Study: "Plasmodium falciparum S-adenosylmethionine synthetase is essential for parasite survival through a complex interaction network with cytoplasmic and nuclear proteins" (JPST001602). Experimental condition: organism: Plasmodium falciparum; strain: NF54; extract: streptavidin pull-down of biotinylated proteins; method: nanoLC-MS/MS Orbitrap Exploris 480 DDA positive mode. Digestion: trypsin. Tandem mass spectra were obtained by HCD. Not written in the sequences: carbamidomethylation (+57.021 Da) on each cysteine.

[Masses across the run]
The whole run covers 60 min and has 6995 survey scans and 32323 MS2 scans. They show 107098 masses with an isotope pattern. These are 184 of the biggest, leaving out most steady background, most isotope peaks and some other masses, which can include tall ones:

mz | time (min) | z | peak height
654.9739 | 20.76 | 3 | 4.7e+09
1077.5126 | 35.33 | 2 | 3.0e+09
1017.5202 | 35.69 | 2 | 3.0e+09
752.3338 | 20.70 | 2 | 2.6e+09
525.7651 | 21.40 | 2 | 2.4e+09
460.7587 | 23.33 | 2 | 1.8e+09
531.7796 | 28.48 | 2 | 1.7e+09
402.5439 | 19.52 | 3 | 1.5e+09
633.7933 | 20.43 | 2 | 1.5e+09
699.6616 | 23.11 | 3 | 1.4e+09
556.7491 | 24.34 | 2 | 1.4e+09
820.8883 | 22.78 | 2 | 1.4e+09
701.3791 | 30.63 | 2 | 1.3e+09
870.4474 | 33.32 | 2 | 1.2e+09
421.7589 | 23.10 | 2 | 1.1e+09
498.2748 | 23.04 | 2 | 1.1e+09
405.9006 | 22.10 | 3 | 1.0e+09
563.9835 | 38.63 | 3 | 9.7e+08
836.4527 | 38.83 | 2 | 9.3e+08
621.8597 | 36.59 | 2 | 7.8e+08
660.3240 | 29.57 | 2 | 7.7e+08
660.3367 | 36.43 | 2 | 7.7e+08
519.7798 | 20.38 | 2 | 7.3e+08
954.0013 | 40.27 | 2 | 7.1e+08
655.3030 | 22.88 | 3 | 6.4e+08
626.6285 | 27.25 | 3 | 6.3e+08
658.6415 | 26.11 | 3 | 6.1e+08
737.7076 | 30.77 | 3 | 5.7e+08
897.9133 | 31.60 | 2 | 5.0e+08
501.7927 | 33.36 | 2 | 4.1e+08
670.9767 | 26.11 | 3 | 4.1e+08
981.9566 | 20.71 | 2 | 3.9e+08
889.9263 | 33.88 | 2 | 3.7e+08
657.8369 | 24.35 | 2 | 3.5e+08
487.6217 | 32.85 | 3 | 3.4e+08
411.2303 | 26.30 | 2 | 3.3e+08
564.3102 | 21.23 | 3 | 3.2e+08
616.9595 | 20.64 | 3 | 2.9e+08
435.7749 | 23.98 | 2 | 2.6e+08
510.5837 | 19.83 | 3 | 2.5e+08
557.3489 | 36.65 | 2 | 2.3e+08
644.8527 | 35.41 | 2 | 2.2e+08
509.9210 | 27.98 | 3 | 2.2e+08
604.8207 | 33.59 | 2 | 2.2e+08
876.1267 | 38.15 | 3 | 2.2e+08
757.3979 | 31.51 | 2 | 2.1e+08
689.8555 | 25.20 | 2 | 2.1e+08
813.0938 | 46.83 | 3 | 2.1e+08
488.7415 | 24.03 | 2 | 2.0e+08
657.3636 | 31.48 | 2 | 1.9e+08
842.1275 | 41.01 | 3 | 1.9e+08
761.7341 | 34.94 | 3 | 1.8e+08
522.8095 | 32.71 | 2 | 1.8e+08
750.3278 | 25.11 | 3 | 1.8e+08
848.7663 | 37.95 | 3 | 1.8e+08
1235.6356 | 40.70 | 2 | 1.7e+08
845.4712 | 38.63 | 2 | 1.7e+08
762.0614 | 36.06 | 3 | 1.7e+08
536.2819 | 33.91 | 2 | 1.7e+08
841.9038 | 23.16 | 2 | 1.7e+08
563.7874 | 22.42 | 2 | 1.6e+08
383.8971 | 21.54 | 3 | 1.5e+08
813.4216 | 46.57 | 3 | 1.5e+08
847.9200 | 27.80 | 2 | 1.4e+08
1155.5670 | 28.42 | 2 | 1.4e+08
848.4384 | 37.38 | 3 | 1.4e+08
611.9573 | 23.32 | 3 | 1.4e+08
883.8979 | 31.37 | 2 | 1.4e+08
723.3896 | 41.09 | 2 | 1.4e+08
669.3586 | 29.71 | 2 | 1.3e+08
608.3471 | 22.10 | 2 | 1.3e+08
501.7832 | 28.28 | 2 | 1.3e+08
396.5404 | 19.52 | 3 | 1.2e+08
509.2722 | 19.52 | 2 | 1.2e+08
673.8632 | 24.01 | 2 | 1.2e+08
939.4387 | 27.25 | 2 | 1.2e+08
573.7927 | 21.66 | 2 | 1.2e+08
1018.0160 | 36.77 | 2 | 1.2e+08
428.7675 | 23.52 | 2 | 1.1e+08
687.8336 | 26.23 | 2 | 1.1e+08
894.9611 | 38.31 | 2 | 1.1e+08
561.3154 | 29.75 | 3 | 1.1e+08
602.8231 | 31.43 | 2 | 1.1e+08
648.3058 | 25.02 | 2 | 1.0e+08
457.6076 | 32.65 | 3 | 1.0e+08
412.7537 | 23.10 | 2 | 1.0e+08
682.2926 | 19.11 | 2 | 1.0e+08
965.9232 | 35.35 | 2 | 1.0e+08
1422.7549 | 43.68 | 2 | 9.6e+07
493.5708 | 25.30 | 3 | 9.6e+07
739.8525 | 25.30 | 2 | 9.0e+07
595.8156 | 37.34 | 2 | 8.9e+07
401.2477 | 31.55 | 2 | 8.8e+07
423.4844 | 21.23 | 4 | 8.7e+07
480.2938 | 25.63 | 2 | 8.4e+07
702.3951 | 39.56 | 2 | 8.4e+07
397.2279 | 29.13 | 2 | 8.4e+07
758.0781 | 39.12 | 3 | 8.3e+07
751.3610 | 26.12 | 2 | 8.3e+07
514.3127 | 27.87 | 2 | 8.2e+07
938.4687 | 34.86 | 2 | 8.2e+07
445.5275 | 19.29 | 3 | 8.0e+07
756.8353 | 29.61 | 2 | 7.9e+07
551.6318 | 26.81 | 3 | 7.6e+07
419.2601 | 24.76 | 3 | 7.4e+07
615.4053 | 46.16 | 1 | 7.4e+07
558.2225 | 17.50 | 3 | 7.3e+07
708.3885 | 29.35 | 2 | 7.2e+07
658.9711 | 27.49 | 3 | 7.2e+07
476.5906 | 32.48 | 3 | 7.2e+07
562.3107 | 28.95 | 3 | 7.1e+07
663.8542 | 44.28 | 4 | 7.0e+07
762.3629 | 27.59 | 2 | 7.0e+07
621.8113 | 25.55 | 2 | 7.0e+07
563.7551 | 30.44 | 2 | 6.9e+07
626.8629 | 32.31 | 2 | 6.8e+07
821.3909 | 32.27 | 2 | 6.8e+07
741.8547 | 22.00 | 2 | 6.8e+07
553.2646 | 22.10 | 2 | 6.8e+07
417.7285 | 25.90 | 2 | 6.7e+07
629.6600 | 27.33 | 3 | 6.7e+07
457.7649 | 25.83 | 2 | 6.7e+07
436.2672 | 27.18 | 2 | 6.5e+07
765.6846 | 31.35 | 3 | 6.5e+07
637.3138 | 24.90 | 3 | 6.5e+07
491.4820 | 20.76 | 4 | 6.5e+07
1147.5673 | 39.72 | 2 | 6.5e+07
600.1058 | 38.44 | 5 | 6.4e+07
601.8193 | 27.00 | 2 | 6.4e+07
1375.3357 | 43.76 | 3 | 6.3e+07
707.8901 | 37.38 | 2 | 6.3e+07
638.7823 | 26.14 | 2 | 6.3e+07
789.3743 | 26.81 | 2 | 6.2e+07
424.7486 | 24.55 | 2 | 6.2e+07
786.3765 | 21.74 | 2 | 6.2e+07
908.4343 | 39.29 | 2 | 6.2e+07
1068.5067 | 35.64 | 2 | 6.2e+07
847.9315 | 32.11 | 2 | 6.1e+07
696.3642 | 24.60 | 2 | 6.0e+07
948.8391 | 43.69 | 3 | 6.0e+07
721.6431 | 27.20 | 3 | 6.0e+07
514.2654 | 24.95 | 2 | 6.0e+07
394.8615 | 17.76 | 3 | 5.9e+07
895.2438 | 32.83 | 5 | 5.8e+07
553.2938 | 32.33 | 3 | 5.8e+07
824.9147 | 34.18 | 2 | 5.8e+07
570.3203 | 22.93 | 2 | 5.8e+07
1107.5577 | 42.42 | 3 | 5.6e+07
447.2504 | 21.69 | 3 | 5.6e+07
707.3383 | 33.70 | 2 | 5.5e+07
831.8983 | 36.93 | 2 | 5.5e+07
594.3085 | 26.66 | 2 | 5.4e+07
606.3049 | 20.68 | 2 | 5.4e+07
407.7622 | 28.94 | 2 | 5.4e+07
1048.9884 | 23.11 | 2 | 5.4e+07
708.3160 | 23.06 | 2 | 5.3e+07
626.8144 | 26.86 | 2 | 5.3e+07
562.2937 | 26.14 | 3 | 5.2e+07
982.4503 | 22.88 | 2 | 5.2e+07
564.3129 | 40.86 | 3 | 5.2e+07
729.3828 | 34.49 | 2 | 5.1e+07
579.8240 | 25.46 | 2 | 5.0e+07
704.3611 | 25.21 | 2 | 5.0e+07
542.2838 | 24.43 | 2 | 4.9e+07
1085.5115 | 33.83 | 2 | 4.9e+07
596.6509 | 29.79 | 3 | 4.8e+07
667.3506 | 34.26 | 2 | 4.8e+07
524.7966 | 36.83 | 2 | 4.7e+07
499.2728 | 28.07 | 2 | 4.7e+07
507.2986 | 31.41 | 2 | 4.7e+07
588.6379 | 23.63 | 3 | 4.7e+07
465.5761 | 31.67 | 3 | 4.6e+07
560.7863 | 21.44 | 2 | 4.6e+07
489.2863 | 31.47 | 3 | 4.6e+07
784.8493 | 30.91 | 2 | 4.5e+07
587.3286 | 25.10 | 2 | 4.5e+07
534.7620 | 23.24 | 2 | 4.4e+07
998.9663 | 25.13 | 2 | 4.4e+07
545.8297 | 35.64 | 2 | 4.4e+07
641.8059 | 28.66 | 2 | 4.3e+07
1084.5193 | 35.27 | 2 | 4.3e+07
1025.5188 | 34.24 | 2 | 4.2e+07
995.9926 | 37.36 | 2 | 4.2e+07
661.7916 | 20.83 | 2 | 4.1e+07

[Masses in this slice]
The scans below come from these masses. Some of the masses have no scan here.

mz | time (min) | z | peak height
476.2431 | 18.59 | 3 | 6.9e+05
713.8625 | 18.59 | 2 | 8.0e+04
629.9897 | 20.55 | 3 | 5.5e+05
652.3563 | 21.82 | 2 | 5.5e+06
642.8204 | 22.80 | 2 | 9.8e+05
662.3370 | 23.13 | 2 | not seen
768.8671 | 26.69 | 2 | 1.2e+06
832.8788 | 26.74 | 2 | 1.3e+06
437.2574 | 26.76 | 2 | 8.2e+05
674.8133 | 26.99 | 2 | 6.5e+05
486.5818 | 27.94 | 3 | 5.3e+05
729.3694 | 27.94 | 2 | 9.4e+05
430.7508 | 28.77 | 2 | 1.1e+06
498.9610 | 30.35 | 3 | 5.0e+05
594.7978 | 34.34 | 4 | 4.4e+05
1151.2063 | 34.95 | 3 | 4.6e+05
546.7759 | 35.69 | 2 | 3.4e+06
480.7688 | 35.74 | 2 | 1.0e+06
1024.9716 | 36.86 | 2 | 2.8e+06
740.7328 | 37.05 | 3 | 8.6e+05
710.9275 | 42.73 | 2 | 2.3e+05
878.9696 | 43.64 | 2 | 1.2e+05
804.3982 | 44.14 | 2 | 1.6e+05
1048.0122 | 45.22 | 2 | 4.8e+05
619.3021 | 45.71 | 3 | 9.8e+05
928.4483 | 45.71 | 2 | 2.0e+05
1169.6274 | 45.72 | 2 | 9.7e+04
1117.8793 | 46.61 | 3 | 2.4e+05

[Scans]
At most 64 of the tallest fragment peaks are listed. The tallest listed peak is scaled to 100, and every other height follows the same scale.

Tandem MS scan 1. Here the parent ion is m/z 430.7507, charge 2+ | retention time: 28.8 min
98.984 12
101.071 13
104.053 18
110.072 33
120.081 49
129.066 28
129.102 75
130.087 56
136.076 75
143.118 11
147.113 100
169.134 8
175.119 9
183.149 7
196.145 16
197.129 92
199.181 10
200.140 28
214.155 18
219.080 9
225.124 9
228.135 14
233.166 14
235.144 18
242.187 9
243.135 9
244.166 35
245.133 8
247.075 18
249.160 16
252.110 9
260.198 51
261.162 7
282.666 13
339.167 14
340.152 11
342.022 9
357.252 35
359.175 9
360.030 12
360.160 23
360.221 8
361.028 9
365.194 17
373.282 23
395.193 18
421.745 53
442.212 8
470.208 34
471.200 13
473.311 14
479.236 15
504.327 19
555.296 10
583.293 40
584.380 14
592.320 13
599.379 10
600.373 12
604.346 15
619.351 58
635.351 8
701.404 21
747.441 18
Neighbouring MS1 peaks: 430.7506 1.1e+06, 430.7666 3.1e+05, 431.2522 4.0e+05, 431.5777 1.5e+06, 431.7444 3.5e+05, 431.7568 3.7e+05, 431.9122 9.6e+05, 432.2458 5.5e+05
Interpretation: QIDMLLK (near certain, 99%)
Peak annotations: 147.11 (y1); 260.20 (y2); 373.28 (y3); 504.33 (y4); 619.35 (y5); 129.10 (y1-H2O); 130.09 (y1-NH3); 242.19 (y2-H2O); 225.12 (b2-NH3); 339.17 (b3-H2O); 340.15 (b3-NH3); 470.21 (b4-H2O); 583.29 (b5-H2O); 101.07 (a1); 214.16 (a2); 421.75 (p-H2O++); 360.16 (int(IDM)); 104.05 (imm M)
Apparently also in the isolation window: NLHNLPMLNVK, 3+, precursor 431.58. Ions: 228.14 (b2); 365.19 (b3); 473.31 (y4); 479.24 (b4); 592.32 (b5); 604.35 (y5); 701.40 (y6)

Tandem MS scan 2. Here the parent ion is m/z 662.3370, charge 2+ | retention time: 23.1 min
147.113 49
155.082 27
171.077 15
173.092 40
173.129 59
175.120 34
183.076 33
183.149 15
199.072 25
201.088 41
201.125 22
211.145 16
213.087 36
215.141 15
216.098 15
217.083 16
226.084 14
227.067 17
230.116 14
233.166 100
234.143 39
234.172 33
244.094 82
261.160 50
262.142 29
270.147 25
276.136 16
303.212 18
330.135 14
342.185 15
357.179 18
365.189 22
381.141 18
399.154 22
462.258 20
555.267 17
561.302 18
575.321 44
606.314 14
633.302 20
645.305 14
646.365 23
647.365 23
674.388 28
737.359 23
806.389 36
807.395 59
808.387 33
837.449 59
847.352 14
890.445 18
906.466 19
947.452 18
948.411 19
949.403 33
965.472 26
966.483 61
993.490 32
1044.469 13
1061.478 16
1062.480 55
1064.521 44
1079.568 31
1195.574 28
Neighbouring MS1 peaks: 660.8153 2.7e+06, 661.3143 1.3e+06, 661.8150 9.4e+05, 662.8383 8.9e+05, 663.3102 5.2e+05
Interpretation: KMVDIMTAEASK (very likely, 90%)
Peak annotations: 147.11 (y1); 234.14 (y2); 606.31 (y6); 737.36 (y7); 965.47 (y9); 1064.52 (y10); 1195.57 (y11); 890.45 (b8); 947.45 (y9-H2O); 342.19 (b3-NH3)
Apparently also in the isolation window: EAESVCAPIMSK, 2+, precursor 661.31. Ions: 201.09 (b2); 365.19 (y3); 575.32 (y5); 646.37 (y6); 806.39 (y7)

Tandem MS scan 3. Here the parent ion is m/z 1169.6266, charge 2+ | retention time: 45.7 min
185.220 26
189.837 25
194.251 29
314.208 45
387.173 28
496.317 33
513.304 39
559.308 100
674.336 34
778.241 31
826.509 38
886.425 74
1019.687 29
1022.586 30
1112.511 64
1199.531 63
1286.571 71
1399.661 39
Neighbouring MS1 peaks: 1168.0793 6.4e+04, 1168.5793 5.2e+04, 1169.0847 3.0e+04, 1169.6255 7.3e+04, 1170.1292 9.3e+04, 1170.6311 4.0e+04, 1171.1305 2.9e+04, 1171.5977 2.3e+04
Interpretation: TVLLSIQALLSSPEPDDPLDSK (very likely, 90%)
Peak annotations: 559.31 (y5); 674.34 (y6); 886.43 (y8); 1112.51 (y10); 1199.53 (y11); 1286.57 (y12); 1399.66 (y13); 314.21 (b3); 826.51 (b8); 496.32 (b5-H2O)

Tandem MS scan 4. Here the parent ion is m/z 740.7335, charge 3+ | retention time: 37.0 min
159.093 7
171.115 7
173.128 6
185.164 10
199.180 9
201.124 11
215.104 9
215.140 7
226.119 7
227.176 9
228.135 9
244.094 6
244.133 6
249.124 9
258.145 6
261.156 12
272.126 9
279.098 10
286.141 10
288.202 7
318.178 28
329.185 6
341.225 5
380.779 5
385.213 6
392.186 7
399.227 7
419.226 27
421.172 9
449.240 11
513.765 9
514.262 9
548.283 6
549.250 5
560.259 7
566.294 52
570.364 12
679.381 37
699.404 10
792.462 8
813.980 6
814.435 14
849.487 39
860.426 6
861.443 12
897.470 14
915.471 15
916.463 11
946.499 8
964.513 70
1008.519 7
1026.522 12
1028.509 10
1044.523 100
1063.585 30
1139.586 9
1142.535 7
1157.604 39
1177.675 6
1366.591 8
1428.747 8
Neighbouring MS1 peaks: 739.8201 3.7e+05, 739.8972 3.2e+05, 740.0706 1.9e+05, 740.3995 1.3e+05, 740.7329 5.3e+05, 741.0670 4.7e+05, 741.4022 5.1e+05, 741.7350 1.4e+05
Interpretation: KLGGTIEDTEIVDGLIFTGNK (near certain, 99%)
Peak annotations: 261.16 (y2); 318.18 (y3); 419.23 (y4); 566.29 (y5); 679.38 (y6); 792.46 (y7); 849.49 (y8); 964.51 (y9); 1063.59 (y10); 570.36 (b6); 699.40 (b7); 814.44 (b8); 915.47 (b9); 1044.52 (b10); 1157.60 (b11); 244.13 (y2-NH3); 548.28 (y5-H2O); 946.50 (y9-H2O); 897.47 (b9-H2O); 449.24 (b9-H2O++); 1026.52 (b10-H2O); 513.77 (b10-H2O++); 1139.59 (b11-H2O); 171.12 (int(LG)); 199.18 (int(LI-CO)); 215.10 (int(VD)); 215.14 (int(TI)); 227.18 (int(LI)); 228.14 (int(LGG)); 249.12 (int(FT)); 272.13 (int(VDG)); 286.14 (int(DGL)); 329.19 (int(LGGT)); 399.23 (int(DGLI)); 514.26 (b10-H2O++ M+1)

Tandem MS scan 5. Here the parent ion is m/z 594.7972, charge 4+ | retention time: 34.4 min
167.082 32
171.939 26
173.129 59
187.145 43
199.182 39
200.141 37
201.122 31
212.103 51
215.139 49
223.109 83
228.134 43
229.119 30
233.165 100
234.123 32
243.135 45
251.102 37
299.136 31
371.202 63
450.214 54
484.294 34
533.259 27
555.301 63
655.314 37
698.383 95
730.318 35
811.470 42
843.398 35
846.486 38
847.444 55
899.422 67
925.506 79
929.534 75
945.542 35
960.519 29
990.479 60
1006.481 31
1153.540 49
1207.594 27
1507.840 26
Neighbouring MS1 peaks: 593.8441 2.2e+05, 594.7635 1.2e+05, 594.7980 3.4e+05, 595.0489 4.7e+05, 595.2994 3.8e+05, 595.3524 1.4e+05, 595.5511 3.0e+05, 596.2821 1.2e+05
Interpretation: YSLNDHYIFNPSNLDVLHSK (near certain, 99%)
Peak annotations: 371.20 (y3); 484.29 (y4); 698.38 (y6); 811.47 (y7); 925.51 (y8); 555.30 (y10++); 251.10 (b2); 730.32 (b6); 1006.48 (b8); 1153.54 (b9); 223.11 (a2); 299.14 (int(NPS))

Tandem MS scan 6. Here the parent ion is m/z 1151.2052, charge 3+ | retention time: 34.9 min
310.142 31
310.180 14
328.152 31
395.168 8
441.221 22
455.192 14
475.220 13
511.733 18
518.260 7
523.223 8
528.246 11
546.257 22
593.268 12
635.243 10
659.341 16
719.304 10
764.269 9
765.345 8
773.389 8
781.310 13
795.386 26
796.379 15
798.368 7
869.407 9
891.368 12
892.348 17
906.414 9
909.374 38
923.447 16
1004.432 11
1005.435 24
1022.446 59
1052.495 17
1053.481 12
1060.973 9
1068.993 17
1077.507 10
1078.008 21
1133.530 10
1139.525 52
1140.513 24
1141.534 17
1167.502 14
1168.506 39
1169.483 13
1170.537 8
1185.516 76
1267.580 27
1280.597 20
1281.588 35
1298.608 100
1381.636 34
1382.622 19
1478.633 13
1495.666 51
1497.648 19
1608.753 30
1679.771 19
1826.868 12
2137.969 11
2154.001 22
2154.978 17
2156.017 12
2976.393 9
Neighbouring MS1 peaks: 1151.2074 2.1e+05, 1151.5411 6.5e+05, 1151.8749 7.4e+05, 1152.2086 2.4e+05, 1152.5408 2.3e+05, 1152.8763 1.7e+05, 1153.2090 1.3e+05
Interpretation: QEHQEEQIYLPETFALNNQSEQK(+226.08)MYK (very likely, 90%)
Peak annotations: 310.18 (y2); 441.22 (y3); 795.39 (y4); 923.45 (y5); 1052.50 (y6); 1139.53 (y7); 1267.58 (y8); 1381.64 (y9); 1495.67 (y10); 1608.75 (y11); 1679.77 (y12); 1826.87 (y13); 2154.00 (y16); 1077.51 (y16++); 395.17 (b3); 523.22 (b4); 781.31 (b6); 909.37 (b7); 455.19 (b7++); 1022.45 (b8); 511.73 (b8++); 1185.52 (b9); 593.27 (b9++); 1298.61 (b10); 906.41 (y5-NH3); 1478.63 (y10-NH3); 796.38 (y11-NH3++); 1068.99 (y16-NH3++); 635.24 (b5-NH3); 891.37 (b7-H2O); 892.35 (b7-NH3); 1004.43 (b8-H2O); 1005.44 (b8-NH3); 1167.50 (b9-H2O); 1168.51 (b9-NH3); 1280.60 (b10-H2O); 1281.59 (b10-NH3); 310.14 (int(PET-H2O)); 328.15 (int(PET)); 475.22 (int(PETF)); 546.26 (int(PETFA)); 659.34 (int(PETFAL)); 1078.01 (y16++ M+1)

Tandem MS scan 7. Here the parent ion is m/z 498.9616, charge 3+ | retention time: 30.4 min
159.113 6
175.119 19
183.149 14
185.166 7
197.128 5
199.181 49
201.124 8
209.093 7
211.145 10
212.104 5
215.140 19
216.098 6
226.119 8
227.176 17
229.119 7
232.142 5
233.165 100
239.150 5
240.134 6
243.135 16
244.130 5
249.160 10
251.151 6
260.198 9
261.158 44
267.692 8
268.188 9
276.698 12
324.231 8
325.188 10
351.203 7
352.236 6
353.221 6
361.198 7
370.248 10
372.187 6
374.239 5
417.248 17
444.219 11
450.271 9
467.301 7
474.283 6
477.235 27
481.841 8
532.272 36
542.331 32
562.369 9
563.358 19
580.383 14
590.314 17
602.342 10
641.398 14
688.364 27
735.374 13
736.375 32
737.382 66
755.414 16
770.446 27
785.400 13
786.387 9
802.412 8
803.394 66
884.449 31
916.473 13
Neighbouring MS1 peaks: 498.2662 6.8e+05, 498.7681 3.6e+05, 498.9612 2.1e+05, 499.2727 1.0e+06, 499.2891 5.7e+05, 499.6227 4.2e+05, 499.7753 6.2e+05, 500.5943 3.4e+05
Interpretation: QKLPIINGVDLER (near certain, 99%)
Peak annotations: 175.12 (y1); 417.25 (y3); 532.27 (y4); 688.36 (y6); 802.41 (y7); 370.25 (b3); 467.30 (b4); 580.38 (b5); 239.15 (b2-H2O); 240.13 (b2-NH3); 352.24 (b3-H2O); 353.22 (b3-NH3); 450.27 (b4-NH3); 562.37 (b5-H2O); 563.36 (b5-NH3)

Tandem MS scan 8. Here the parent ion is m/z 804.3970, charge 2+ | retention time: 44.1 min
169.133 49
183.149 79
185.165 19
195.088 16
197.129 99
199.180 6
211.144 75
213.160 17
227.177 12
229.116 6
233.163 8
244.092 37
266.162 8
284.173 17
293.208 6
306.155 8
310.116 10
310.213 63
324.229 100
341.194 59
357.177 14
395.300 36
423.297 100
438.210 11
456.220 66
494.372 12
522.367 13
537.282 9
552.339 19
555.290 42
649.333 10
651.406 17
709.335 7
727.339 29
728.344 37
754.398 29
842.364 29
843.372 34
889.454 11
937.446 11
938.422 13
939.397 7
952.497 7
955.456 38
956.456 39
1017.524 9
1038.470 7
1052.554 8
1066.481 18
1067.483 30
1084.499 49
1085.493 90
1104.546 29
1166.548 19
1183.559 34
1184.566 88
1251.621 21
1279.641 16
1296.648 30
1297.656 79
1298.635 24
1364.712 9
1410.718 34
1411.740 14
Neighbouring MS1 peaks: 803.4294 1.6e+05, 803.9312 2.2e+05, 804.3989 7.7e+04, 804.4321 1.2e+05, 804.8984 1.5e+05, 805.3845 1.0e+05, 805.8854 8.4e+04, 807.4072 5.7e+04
Interpretation: DQLFSQSFVSFFR (very likely, 90%)
Peak annotations: 889.45 (y7); 1017.52 (y8); 1104.55 (y9); 1251.62 (y10); 1364.71 (y11); 244.09 (b2); 357.18 (b3)

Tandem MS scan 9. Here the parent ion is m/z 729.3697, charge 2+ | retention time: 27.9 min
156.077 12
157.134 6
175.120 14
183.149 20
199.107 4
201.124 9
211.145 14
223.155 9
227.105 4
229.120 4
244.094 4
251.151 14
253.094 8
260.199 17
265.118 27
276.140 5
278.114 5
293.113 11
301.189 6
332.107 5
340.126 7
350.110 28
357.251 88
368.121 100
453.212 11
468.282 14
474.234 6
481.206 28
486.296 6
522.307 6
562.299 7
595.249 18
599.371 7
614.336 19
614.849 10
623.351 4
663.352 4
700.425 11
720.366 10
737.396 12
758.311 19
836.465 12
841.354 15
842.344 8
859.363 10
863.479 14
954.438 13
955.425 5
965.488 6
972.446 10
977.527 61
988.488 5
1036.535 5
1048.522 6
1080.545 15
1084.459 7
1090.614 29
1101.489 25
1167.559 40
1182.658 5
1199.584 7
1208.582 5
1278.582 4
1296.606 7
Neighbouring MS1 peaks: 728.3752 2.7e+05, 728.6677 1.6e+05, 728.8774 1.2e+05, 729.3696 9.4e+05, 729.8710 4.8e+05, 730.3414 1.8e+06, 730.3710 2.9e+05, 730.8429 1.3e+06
Interpretation: DDHINYTLEPLK (near certain, 99%)
Peak annotations: 260.20 (y2); 357.25 (y3); 486.30 (y4); 599.37 (y5); 700.43 (y6); 863.48 (y7); 977.53 (y8); 1090.61 (y9); 614.34 (y10++); 368.12 (b3); 481.21 (b4); 595.25 (b5); 758.31 (b6); 859.36 (b7); 972.45 (b8); 1101.49 (b9); 468.28 (y4-H2O); 663.35 (y11-NH3++); 350.11 (b3-H2O); 841.35 (b7-H2O); 842.34 (b7-NH3); 954.44 (b8-H2O); 955.43 (b8-NH3); 1084.46 (b9-NH3); 340.13 (a3); 453.21 (a4); 720.37 (p-H2O++); 183.15 (int(PL-CO)); 199.11 (int(EP-CO)); 211.15 (int(PL)); 223.16 (int(HI-CO)); 227.11 (int(EP)); 251.15 (int(HI)); 253.09 (int(DH)); 265.12 (int(YT)); 278.11 (int(NY))
Apparently also in the isolation window: YESDEVNTFLSR, 2+, precursor 730.34. Ions: 175.12 (y1); 293.11 (b2); 522.31 (y4); 623.35 (y5); 737.40 (y6); 836.47 (y7); 1296.61 (y11)

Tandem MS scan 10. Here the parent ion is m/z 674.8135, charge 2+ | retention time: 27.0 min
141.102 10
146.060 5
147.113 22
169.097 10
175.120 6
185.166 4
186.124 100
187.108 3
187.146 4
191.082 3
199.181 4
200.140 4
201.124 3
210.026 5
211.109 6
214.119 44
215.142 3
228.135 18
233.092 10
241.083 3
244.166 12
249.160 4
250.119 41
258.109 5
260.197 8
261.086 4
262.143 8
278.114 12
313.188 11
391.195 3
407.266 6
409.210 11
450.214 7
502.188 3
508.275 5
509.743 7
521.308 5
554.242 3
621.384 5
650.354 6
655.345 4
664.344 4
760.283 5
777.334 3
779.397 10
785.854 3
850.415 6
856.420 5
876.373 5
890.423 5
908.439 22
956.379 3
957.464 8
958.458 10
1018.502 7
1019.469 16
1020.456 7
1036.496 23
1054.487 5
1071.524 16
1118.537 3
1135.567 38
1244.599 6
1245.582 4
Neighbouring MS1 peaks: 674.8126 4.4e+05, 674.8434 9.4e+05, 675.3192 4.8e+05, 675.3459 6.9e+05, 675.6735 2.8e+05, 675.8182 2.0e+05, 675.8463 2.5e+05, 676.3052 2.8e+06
Interpretation: NYNTSNFVFDK (near certain, 99%)
Peak annotations: 147.11 (y1); 262.14 (y2); 409.21 (y3); 508.28 (y4); 655.35 (y5); 856.42 (y7); 957.46 (y8); 1071.52 (y9); 278.11 (b2); 391.20 (y3-H2O); 1054.49 (y9-NH3); 261.09 (b2-NH3); 250.12 (a2)
Apparently also in the isolation window: NVVQEEENFIK, 2+, precursor 674.84. Ions: 214.12 (b2); 260.20 (y2); 313.19 (b3); 407.27 (y3); 521.31 (y4); 650.35 (y5); 779.40 (y6); 908.44 (y7); 1036.50 (y8); 1135.57 (y9)

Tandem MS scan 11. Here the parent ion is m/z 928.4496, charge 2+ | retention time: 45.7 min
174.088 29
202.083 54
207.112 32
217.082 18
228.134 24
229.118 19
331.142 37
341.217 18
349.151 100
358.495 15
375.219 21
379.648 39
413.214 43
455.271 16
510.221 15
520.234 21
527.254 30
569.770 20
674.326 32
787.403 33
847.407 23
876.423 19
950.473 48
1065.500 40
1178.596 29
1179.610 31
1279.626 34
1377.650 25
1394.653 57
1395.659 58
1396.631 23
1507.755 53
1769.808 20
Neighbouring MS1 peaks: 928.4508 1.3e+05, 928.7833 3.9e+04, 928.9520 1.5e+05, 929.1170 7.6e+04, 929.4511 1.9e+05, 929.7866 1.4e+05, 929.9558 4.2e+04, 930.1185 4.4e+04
Interpretation: NSFLDTLDYIFNHEK (near certain, 99%)
Peak annotations: 413.21 (y3); 527.25 (y4); 674.33 (y5); 787.40 (y6); 950.47 (y7); 1065.50 (y8); 1178.60 (y9); 1279.63 (y10); 1394.65 (y11); 1507.76 (y12); 202.08 (b2); 349.15 (b3); 510.22 (y4-NH3); 1377.65 (y11-NH3); 331.14 (b3-H2O); 174.09 (a2); 217.08 (int(DT)); 229.12 (int(LD)); 1395.66 (y11 M+1)

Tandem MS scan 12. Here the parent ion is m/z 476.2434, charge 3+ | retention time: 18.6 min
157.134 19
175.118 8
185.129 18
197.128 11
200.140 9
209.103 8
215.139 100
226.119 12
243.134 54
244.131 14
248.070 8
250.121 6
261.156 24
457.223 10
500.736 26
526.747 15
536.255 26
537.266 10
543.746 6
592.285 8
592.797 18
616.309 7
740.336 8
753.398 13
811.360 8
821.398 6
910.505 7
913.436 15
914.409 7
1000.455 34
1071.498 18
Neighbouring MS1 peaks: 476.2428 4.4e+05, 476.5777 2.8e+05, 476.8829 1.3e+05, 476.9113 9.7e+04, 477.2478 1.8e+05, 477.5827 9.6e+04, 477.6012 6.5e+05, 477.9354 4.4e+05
Interpretation: LEIASCQNHLNK (near certain, 99%)
Peak annotations: 261.16 (y2); 753.40 (y6); 913.44 (y7); 457.22 (y7++); 1000.46 (y8); 500.74 (y8++); 1071.50 (y9); 536.26 (y9++); 592.80 (y10++); 243.13 (b2); 244.13 (y2-NH3); 215.14 (a2); 157.13 (int(IA-CO)); 185.13 (int(IA)); 248.07 (int(SC))

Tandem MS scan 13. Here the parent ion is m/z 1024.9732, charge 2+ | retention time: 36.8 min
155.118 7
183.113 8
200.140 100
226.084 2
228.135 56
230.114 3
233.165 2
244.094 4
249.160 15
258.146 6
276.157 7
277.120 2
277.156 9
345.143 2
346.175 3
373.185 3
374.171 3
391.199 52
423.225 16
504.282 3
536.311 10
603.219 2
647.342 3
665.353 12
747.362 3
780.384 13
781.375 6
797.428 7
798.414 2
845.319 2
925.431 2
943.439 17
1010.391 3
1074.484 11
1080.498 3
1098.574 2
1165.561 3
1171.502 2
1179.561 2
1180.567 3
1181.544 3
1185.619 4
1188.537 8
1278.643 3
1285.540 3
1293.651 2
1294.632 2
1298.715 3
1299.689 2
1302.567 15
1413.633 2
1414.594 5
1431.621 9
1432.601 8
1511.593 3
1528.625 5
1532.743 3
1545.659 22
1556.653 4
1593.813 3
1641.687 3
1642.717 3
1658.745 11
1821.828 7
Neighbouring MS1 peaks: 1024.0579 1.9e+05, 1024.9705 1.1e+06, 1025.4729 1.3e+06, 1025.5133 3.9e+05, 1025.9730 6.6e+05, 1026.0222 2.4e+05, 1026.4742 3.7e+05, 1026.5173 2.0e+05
Interpretation: NIYLNENNMYDELFEK (near certain, 99%)
Peak annotations: 276.16 (y2); 423.23 (y3); 536.31 (y4); 665.35 (y5); 780.38 (y6); 943.44 (y7); 1074.48 (y8); 1188.54 (y9); 1302.57 (y10); 1431.62 (y11); 1545.66 (y12); 1658.75 (y13); 1821.83 (y14); 228.14 (b2); 391.20 (b3); 504.28 (b4); 747.36 (b6); 258.15 (y2-H2O); 647.34 (y5-H2O); 925.43 (y7-H2O); 1171.50 (y9-NH3); 1285.54 (y10-NH3); 1414.59 (y11-NH3); 1528.63 (y12-NH3); 373.19 (b3-H2O); 374.17 (b3-NH3); 200.14 (a2); 226.08 (int(NE-H2O)); 244.09 (int(NE)); 249.16 (int(IY-CO)); 277.12 (int(FE)); 277.16 (int(IY))

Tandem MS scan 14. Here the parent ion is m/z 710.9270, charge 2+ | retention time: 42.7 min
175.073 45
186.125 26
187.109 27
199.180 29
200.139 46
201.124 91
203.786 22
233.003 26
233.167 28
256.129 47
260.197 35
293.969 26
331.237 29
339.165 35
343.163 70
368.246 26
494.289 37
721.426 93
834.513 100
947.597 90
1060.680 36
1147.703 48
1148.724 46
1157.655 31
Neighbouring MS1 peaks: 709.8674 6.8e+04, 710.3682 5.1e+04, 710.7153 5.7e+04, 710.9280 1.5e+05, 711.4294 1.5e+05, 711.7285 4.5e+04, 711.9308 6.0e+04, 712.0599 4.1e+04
Interpretation: SSVSLLLLNYALK (near certain, 99%)
Peak annotations: 260.20 (y2); 331.24 (y3); 721.43 (y6); 834.51 (y7); 947.60 (y8); 1060.68 (y9); 1147.70 (y10); 175.07 (b2); 256.13 (b3-H2O); 343.16 (b4-H2O); 187.11 (int(SV)); 201.12 (int(SL))

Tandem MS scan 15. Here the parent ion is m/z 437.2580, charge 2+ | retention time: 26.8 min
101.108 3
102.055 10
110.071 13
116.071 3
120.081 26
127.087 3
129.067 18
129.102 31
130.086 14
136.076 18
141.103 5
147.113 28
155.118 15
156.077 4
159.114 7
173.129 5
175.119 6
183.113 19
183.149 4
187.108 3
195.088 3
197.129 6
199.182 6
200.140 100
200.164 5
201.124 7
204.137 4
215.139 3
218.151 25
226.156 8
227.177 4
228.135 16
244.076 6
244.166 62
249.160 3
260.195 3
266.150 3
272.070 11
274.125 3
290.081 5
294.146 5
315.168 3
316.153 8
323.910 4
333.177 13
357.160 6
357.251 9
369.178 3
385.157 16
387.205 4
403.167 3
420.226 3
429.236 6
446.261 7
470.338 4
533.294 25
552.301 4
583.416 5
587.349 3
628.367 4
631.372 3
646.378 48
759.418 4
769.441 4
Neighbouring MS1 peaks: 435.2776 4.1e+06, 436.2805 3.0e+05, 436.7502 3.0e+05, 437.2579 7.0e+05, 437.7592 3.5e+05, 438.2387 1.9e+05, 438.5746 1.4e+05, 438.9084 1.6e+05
Interpretation: NILSLDAK (near certain, 99%)
Peak annotations: 147.11 (y1); 218.15 (y2); 333.18 (y3); 446.26 (y4); 533.29 (y5); 646.38 (y6); 228.14 (b2); 129.10 (y1-H2O); 130.09 (y1-NH3); 201.12 (y2-NH3); 315.17 (y3-H2O); 316.15 (y3-NH3); 429.24 (y4-NH3); 628.37 (y6-H2O); 200.14 (a2); 199.18 (int(IL-CO)); 227.18 (int(IL)); 101.11 (imm K)
Apparently also in the isolation window: ECLLIPK, 2+, precursor 436.75. Ions: 244.17 (y2); 290.08 (b2); 357.25 (y3); 403.17 (b3); 470.34 (y4); 583.42 (y5)

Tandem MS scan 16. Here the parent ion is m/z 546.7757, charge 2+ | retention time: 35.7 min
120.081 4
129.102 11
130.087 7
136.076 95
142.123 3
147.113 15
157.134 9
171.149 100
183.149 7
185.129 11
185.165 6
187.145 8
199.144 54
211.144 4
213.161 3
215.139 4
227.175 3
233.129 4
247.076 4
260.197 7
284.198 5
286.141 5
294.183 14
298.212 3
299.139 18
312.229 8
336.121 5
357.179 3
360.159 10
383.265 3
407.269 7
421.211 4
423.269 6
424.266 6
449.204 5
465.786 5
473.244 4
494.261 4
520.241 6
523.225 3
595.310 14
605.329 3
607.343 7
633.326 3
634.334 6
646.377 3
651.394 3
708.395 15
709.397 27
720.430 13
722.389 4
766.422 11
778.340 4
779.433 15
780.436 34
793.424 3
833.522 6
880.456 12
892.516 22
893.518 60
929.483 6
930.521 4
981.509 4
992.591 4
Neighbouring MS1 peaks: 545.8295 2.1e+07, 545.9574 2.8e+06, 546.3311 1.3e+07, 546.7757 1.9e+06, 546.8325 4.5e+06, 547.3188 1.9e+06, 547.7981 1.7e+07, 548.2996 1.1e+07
Interpretation: YYDMLIFK (near certain, 99%)
Peak annotations: 147.11 (y1); 294.18 (y2); 407.27 (y3); 651.39 (y5); 766.42 (y6); 929.48 (y7); 129.10 (y1-H2O); 130.09 (y1-NH3); 299.14 (a2); 360.16 (int(DML)); 473.24 (int(DMLI)); 523.23 (int(YDML)); 120.08 (imm F); 136.08 (imm Y)
Apparently also in the isolation window: VVLALGDYLK, 2+, precursor 545.83. Ions: 199.14 (b2); 260.20 (y2); 312.23 (b3); 383.27 (b4); 595.31 (y5); 708.40 (y6); 779.43 (y7); 892.52 (y8)

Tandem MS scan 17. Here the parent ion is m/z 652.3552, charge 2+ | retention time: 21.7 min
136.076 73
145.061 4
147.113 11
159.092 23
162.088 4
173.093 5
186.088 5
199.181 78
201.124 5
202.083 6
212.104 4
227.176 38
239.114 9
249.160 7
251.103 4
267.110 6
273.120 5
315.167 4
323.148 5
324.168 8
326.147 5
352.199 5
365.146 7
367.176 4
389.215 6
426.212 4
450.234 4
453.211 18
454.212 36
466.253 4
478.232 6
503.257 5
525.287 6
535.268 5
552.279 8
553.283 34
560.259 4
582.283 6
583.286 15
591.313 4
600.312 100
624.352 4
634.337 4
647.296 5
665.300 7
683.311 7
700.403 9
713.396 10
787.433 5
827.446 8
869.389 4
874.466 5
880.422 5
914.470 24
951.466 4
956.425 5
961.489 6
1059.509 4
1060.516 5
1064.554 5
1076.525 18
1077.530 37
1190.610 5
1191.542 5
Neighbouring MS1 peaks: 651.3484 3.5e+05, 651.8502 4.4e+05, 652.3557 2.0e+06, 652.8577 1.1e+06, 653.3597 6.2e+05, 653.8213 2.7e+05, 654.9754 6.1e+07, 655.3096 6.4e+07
Interpretation: ILYSNIPNNQK (near certain, 99%)
Peak annotations: 147.11 (y1); 389.22 (y3); 503.26 (y4); 600.31 (y5); 713.40 (y6); 914.47 (y8); 1077.53 (y9); 1190.61 (y10); 227.18 (b2); 591.31 (b5); 583.29 (y5-NH3); 1060.52 (y9-NH3); 199.18 (a2); 202.08 (int(SN)); 212.10 (int(PN)); 251.10 (int(YS)); 315.17 (int(SNI)); 326.15 (int(PNN)); 365.15 (int(YSN)); 478.23 (int(LYSN)); 136.08 (imm Y)

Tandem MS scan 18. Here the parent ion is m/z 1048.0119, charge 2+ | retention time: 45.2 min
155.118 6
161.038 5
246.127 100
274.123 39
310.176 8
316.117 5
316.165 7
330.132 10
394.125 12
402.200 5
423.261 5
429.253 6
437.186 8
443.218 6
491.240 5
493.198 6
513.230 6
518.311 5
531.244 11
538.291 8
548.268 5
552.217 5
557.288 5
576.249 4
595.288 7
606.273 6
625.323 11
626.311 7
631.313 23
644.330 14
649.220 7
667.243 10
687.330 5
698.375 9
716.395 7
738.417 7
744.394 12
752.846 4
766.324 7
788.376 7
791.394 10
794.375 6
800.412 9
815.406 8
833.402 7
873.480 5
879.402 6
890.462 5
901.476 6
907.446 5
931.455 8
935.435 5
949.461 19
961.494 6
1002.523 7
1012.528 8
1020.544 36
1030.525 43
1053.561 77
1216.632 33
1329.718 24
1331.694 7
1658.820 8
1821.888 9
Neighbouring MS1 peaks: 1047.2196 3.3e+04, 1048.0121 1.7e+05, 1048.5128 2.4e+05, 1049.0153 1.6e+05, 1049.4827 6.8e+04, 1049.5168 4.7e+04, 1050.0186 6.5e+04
Interpretation: CIYDDVLYPAFLSDIYK (near certain, 99%)
Peak annotations: 310.18 (y2); 423.26 (y3); 538.29 (y4); 625.32 (y5); 738.42 (y6); 1053.56 (y9); 1216.63 (y10); 1329.72 (y11); 1658.82 (y14); 1821.89 (y15); 274.12 (b2); 437.19 (b3); 552.22 (b4); 667.24 (b5); 766.32 (b6); 879.40 (b7); 649.22 (b5-H2O); 246.13 (a2); 316.17 (int(PAF)); 330.13 (int(DDV)); 394.13 (int(YDD)); 429.25 (int(PAFL)); 443.22 (int(DDVL)); 493.20 (int(YDDV)); 631.31 (int(PAFLSD))

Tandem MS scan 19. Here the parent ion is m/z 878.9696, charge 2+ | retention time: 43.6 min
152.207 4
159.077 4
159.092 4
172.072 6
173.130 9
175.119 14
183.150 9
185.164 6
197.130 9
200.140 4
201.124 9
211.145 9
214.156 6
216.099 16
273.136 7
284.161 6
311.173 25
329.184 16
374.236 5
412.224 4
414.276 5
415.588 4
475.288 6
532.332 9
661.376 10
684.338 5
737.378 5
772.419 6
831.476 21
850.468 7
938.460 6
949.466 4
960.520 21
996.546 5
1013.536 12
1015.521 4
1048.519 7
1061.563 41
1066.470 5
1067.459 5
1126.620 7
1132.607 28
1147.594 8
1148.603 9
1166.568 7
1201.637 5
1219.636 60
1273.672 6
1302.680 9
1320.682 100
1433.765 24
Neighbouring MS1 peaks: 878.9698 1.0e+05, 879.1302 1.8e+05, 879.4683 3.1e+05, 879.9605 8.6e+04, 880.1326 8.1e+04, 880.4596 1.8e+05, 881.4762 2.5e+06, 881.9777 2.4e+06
Interpretation: no peptide assigned
Some peaks fit a peptide that may have been co-isolated: SLGNNFLYIFDTNIK, 2+, precursor 879.96. Ions: 201.12 (b2); 475.29 (y4); 737.38 (y6); 850.47 (y7); 1013.54 (y8); 1126.62 (y9)

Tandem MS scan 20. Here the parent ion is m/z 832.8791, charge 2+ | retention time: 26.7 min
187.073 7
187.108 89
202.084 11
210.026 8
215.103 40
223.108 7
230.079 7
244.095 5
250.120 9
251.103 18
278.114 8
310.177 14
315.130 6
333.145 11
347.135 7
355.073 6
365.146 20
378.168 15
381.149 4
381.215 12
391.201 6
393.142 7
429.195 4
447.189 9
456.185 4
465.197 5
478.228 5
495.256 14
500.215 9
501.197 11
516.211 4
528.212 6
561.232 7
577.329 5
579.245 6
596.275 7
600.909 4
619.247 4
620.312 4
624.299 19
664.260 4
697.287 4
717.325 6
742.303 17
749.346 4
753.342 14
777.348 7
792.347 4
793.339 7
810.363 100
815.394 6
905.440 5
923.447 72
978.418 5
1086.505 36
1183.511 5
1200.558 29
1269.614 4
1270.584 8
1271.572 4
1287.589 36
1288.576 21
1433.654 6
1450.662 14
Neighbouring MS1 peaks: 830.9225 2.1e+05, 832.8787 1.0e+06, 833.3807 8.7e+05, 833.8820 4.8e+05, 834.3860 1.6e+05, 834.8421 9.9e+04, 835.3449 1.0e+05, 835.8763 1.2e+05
Interpretation: DVYSNYLGEENAYK (near certain, 99%)
Peak annotations: 310.18 (y2); 381.22 (y3); 495.26 (y4); 624.30 (y5); 753.34 (y6); 810.36 (y7); 923.45 (y8); 1086.51 (y9); 1200.56 (y10); 1287.59 (y11); 1450.66 (y12); 215.10 (b2); 378.17 (b3); 465.20 (b4); 579.25 (b5); 742.30 (b6); 478.23 (y4-NH3); 792.35 (y7-H2O); 793.34 (y7-NH3); 905.44 (y8-H2O); 1183.51 (y10-NH3); 717.33 (y12-NH3++); 447.19 (b4-H2O); 561.23 (b5-H2O); 187.11 (a2); 187.07 (int(GE)); 202.08 (int(SN)); 223.11 (int(YS-CO)); 244.10 (int(EN)); 250.12 (int(NY-CO)); 251.10 (int(YS)); 278.11 (int(NY)); 315.13 (int(ENA)); 347.14 (int(YSN-H2O)); 365.15 (int(YSN)); 391.20 (int(NYL)); 528.21 (int(YSNY))

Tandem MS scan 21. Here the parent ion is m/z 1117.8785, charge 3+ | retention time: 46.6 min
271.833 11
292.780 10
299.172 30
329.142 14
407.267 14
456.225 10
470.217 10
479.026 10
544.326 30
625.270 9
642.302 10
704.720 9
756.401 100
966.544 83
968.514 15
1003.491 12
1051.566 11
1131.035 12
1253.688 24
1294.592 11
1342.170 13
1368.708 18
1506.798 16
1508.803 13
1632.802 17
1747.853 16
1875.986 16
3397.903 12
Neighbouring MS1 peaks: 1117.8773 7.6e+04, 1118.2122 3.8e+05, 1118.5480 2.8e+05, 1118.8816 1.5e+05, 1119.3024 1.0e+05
Interpretation: NLAQELSNSFLEMQNTYDSSLPIPDHFIK (very likely, 90%)
Peak annotations: 407.27 (y3); 544.33 (y4); 966.54 (y8); 1253.69 (y11); 1368.71 (y12); 1003.49 (y17++); 299.17 (b3)

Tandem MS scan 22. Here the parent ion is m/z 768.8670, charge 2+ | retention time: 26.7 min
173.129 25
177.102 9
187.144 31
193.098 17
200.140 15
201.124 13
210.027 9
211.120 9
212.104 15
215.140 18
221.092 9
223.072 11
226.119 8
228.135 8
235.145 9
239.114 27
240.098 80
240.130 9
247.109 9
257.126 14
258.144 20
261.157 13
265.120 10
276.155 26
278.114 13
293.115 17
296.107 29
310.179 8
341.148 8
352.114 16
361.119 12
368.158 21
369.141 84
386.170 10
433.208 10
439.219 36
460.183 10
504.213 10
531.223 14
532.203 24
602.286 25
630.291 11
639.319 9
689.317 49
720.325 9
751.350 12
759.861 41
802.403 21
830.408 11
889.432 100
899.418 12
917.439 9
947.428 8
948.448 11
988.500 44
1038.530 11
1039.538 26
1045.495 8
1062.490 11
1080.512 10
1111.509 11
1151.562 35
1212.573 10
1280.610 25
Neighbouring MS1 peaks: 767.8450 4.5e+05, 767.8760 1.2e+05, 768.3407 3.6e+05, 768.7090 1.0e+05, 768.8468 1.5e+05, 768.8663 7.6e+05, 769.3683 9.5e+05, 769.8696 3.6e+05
Interpretation: QQEYVSLSYYEK (near certain, 99%)
Peak annotations: 276.16 (y2); 439.22 (y3); 602.29 (y4); 689.32 (y5); 802.40 (y6); 889.43 (y7); 988.50 (y8); 1151.56 (y9); 1280.61 (y10); 257.13 (b2); 386.17 (b3); 258.14 (y2-H2O); 239.11 (b2-H2O); 240.10 (b2-NH3); 368.16 (b3-H2O); 369.14 (b3-NH3); 531.22 (b4-H2O); 532.20 (b4-NH3); 630.29 (b5-H2O); 830.41 (b7-H2O); 917.44 (b8-H2O); 1080.51 (b9-H2O); 759.86 (p-H2O++); 173.13 (int(SL-CO)); 201.12 (int(SL)); 265.12 (int(EY-CO)); 293.12 (int(EY))

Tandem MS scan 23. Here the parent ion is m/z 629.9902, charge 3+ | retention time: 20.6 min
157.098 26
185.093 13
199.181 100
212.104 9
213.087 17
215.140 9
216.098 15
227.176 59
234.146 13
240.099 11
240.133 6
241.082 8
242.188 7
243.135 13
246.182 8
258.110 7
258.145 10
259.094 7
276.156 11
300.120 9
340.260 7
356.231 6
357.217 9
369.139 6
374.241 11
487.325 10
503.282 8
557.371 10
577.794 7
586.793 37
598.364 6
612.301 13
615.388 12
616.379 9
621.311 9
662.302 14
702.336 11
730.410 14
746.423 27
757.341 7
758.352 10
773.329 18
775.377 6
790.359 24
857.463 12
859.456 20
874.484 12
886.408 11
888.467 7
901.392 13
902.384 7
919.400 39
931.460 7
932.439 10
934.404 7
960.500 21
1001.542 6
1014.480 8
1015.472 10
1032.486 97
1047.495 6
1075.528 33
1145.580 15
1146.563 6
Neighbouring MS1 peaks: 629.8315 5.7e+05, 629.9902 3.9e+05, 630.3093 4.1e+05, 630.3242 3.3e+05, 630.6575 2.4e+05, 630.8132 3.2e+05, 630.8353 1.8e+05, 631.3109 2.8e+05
Interpretation: IKEEEEQQQMQIQVK (near certain, 99%)
Peak annotations: 246.18 (y2); 374.24 (y3); 487.33 (y4); 615.39 (y5); 746.42 (y6); 874.48 (y7); 242.19 (b2); 758.35 (b6); 886.41 (b7); 1014.48 (b8); 356.23 (y3-H2O); 357.22 (y3-NH3); 598.36 (y5-NH3); 857.46 (y7-NH3); 621.31 (y10-H2O++)

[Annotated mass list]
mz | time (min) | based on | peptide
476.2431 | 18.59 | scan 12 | LEIASCQNHLNK
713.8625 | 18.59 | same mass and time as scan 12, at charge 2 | LEIASCQNHLNK
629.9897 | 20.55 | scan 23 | IKEEEEQQQMQIQVK
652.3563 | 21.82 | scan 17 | ILYSNIPNNQK
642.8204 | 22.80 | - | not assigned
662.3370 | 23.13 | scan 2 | KMVDIMTAEASK
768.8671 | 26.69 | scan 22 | QQEYVSLSYYEK
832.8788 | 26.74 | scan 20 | DVYSNYLGEENAYK
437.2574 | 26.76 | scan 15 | NILSLDAK
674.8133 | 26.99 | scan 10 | NYNTSNFVFDK
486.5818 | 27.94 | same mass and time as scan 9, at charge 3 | DDHINYTLEPLK
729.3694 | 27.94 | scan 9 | DDHINYTLEPLK
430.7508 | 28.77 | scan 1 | QIDMLLK
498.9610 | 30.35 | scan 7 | QKLPIINGVDLER
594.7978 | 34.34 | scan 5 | YSLNDHYIFNPSNLDVLHSK
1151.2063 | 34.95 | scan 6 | QEHQEEQIYLPETFALNNQSEQK(+226.08)MYK
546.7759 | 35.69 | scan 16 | YYDMLIFK
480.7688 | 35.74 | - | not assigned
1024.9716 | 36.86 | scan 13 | NIYLNENNMYDELFEK
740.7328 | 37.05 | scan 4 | KLGGTIEDTEIVDGLIFTGNK
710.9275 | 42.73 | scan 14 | SSVSLLLLNYALK
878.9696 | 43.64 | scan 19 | not assigned
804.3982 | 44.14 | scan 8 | DQLFSQSFVSFFR
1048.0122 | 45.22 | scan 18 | CIYDDVLYPAFLSDIYK
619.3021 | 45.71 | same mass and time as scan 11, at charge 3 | NSFLDTLDYIFNHEK
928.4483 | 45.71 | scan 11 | NSFLDTLDYIFNHEK
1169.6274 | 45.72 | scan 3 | TVLLSIQALLSSPEPDDPLDSK
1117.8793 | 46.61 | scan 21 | NLAQELSNSFLEMQNTYDSSLPIPDHFIK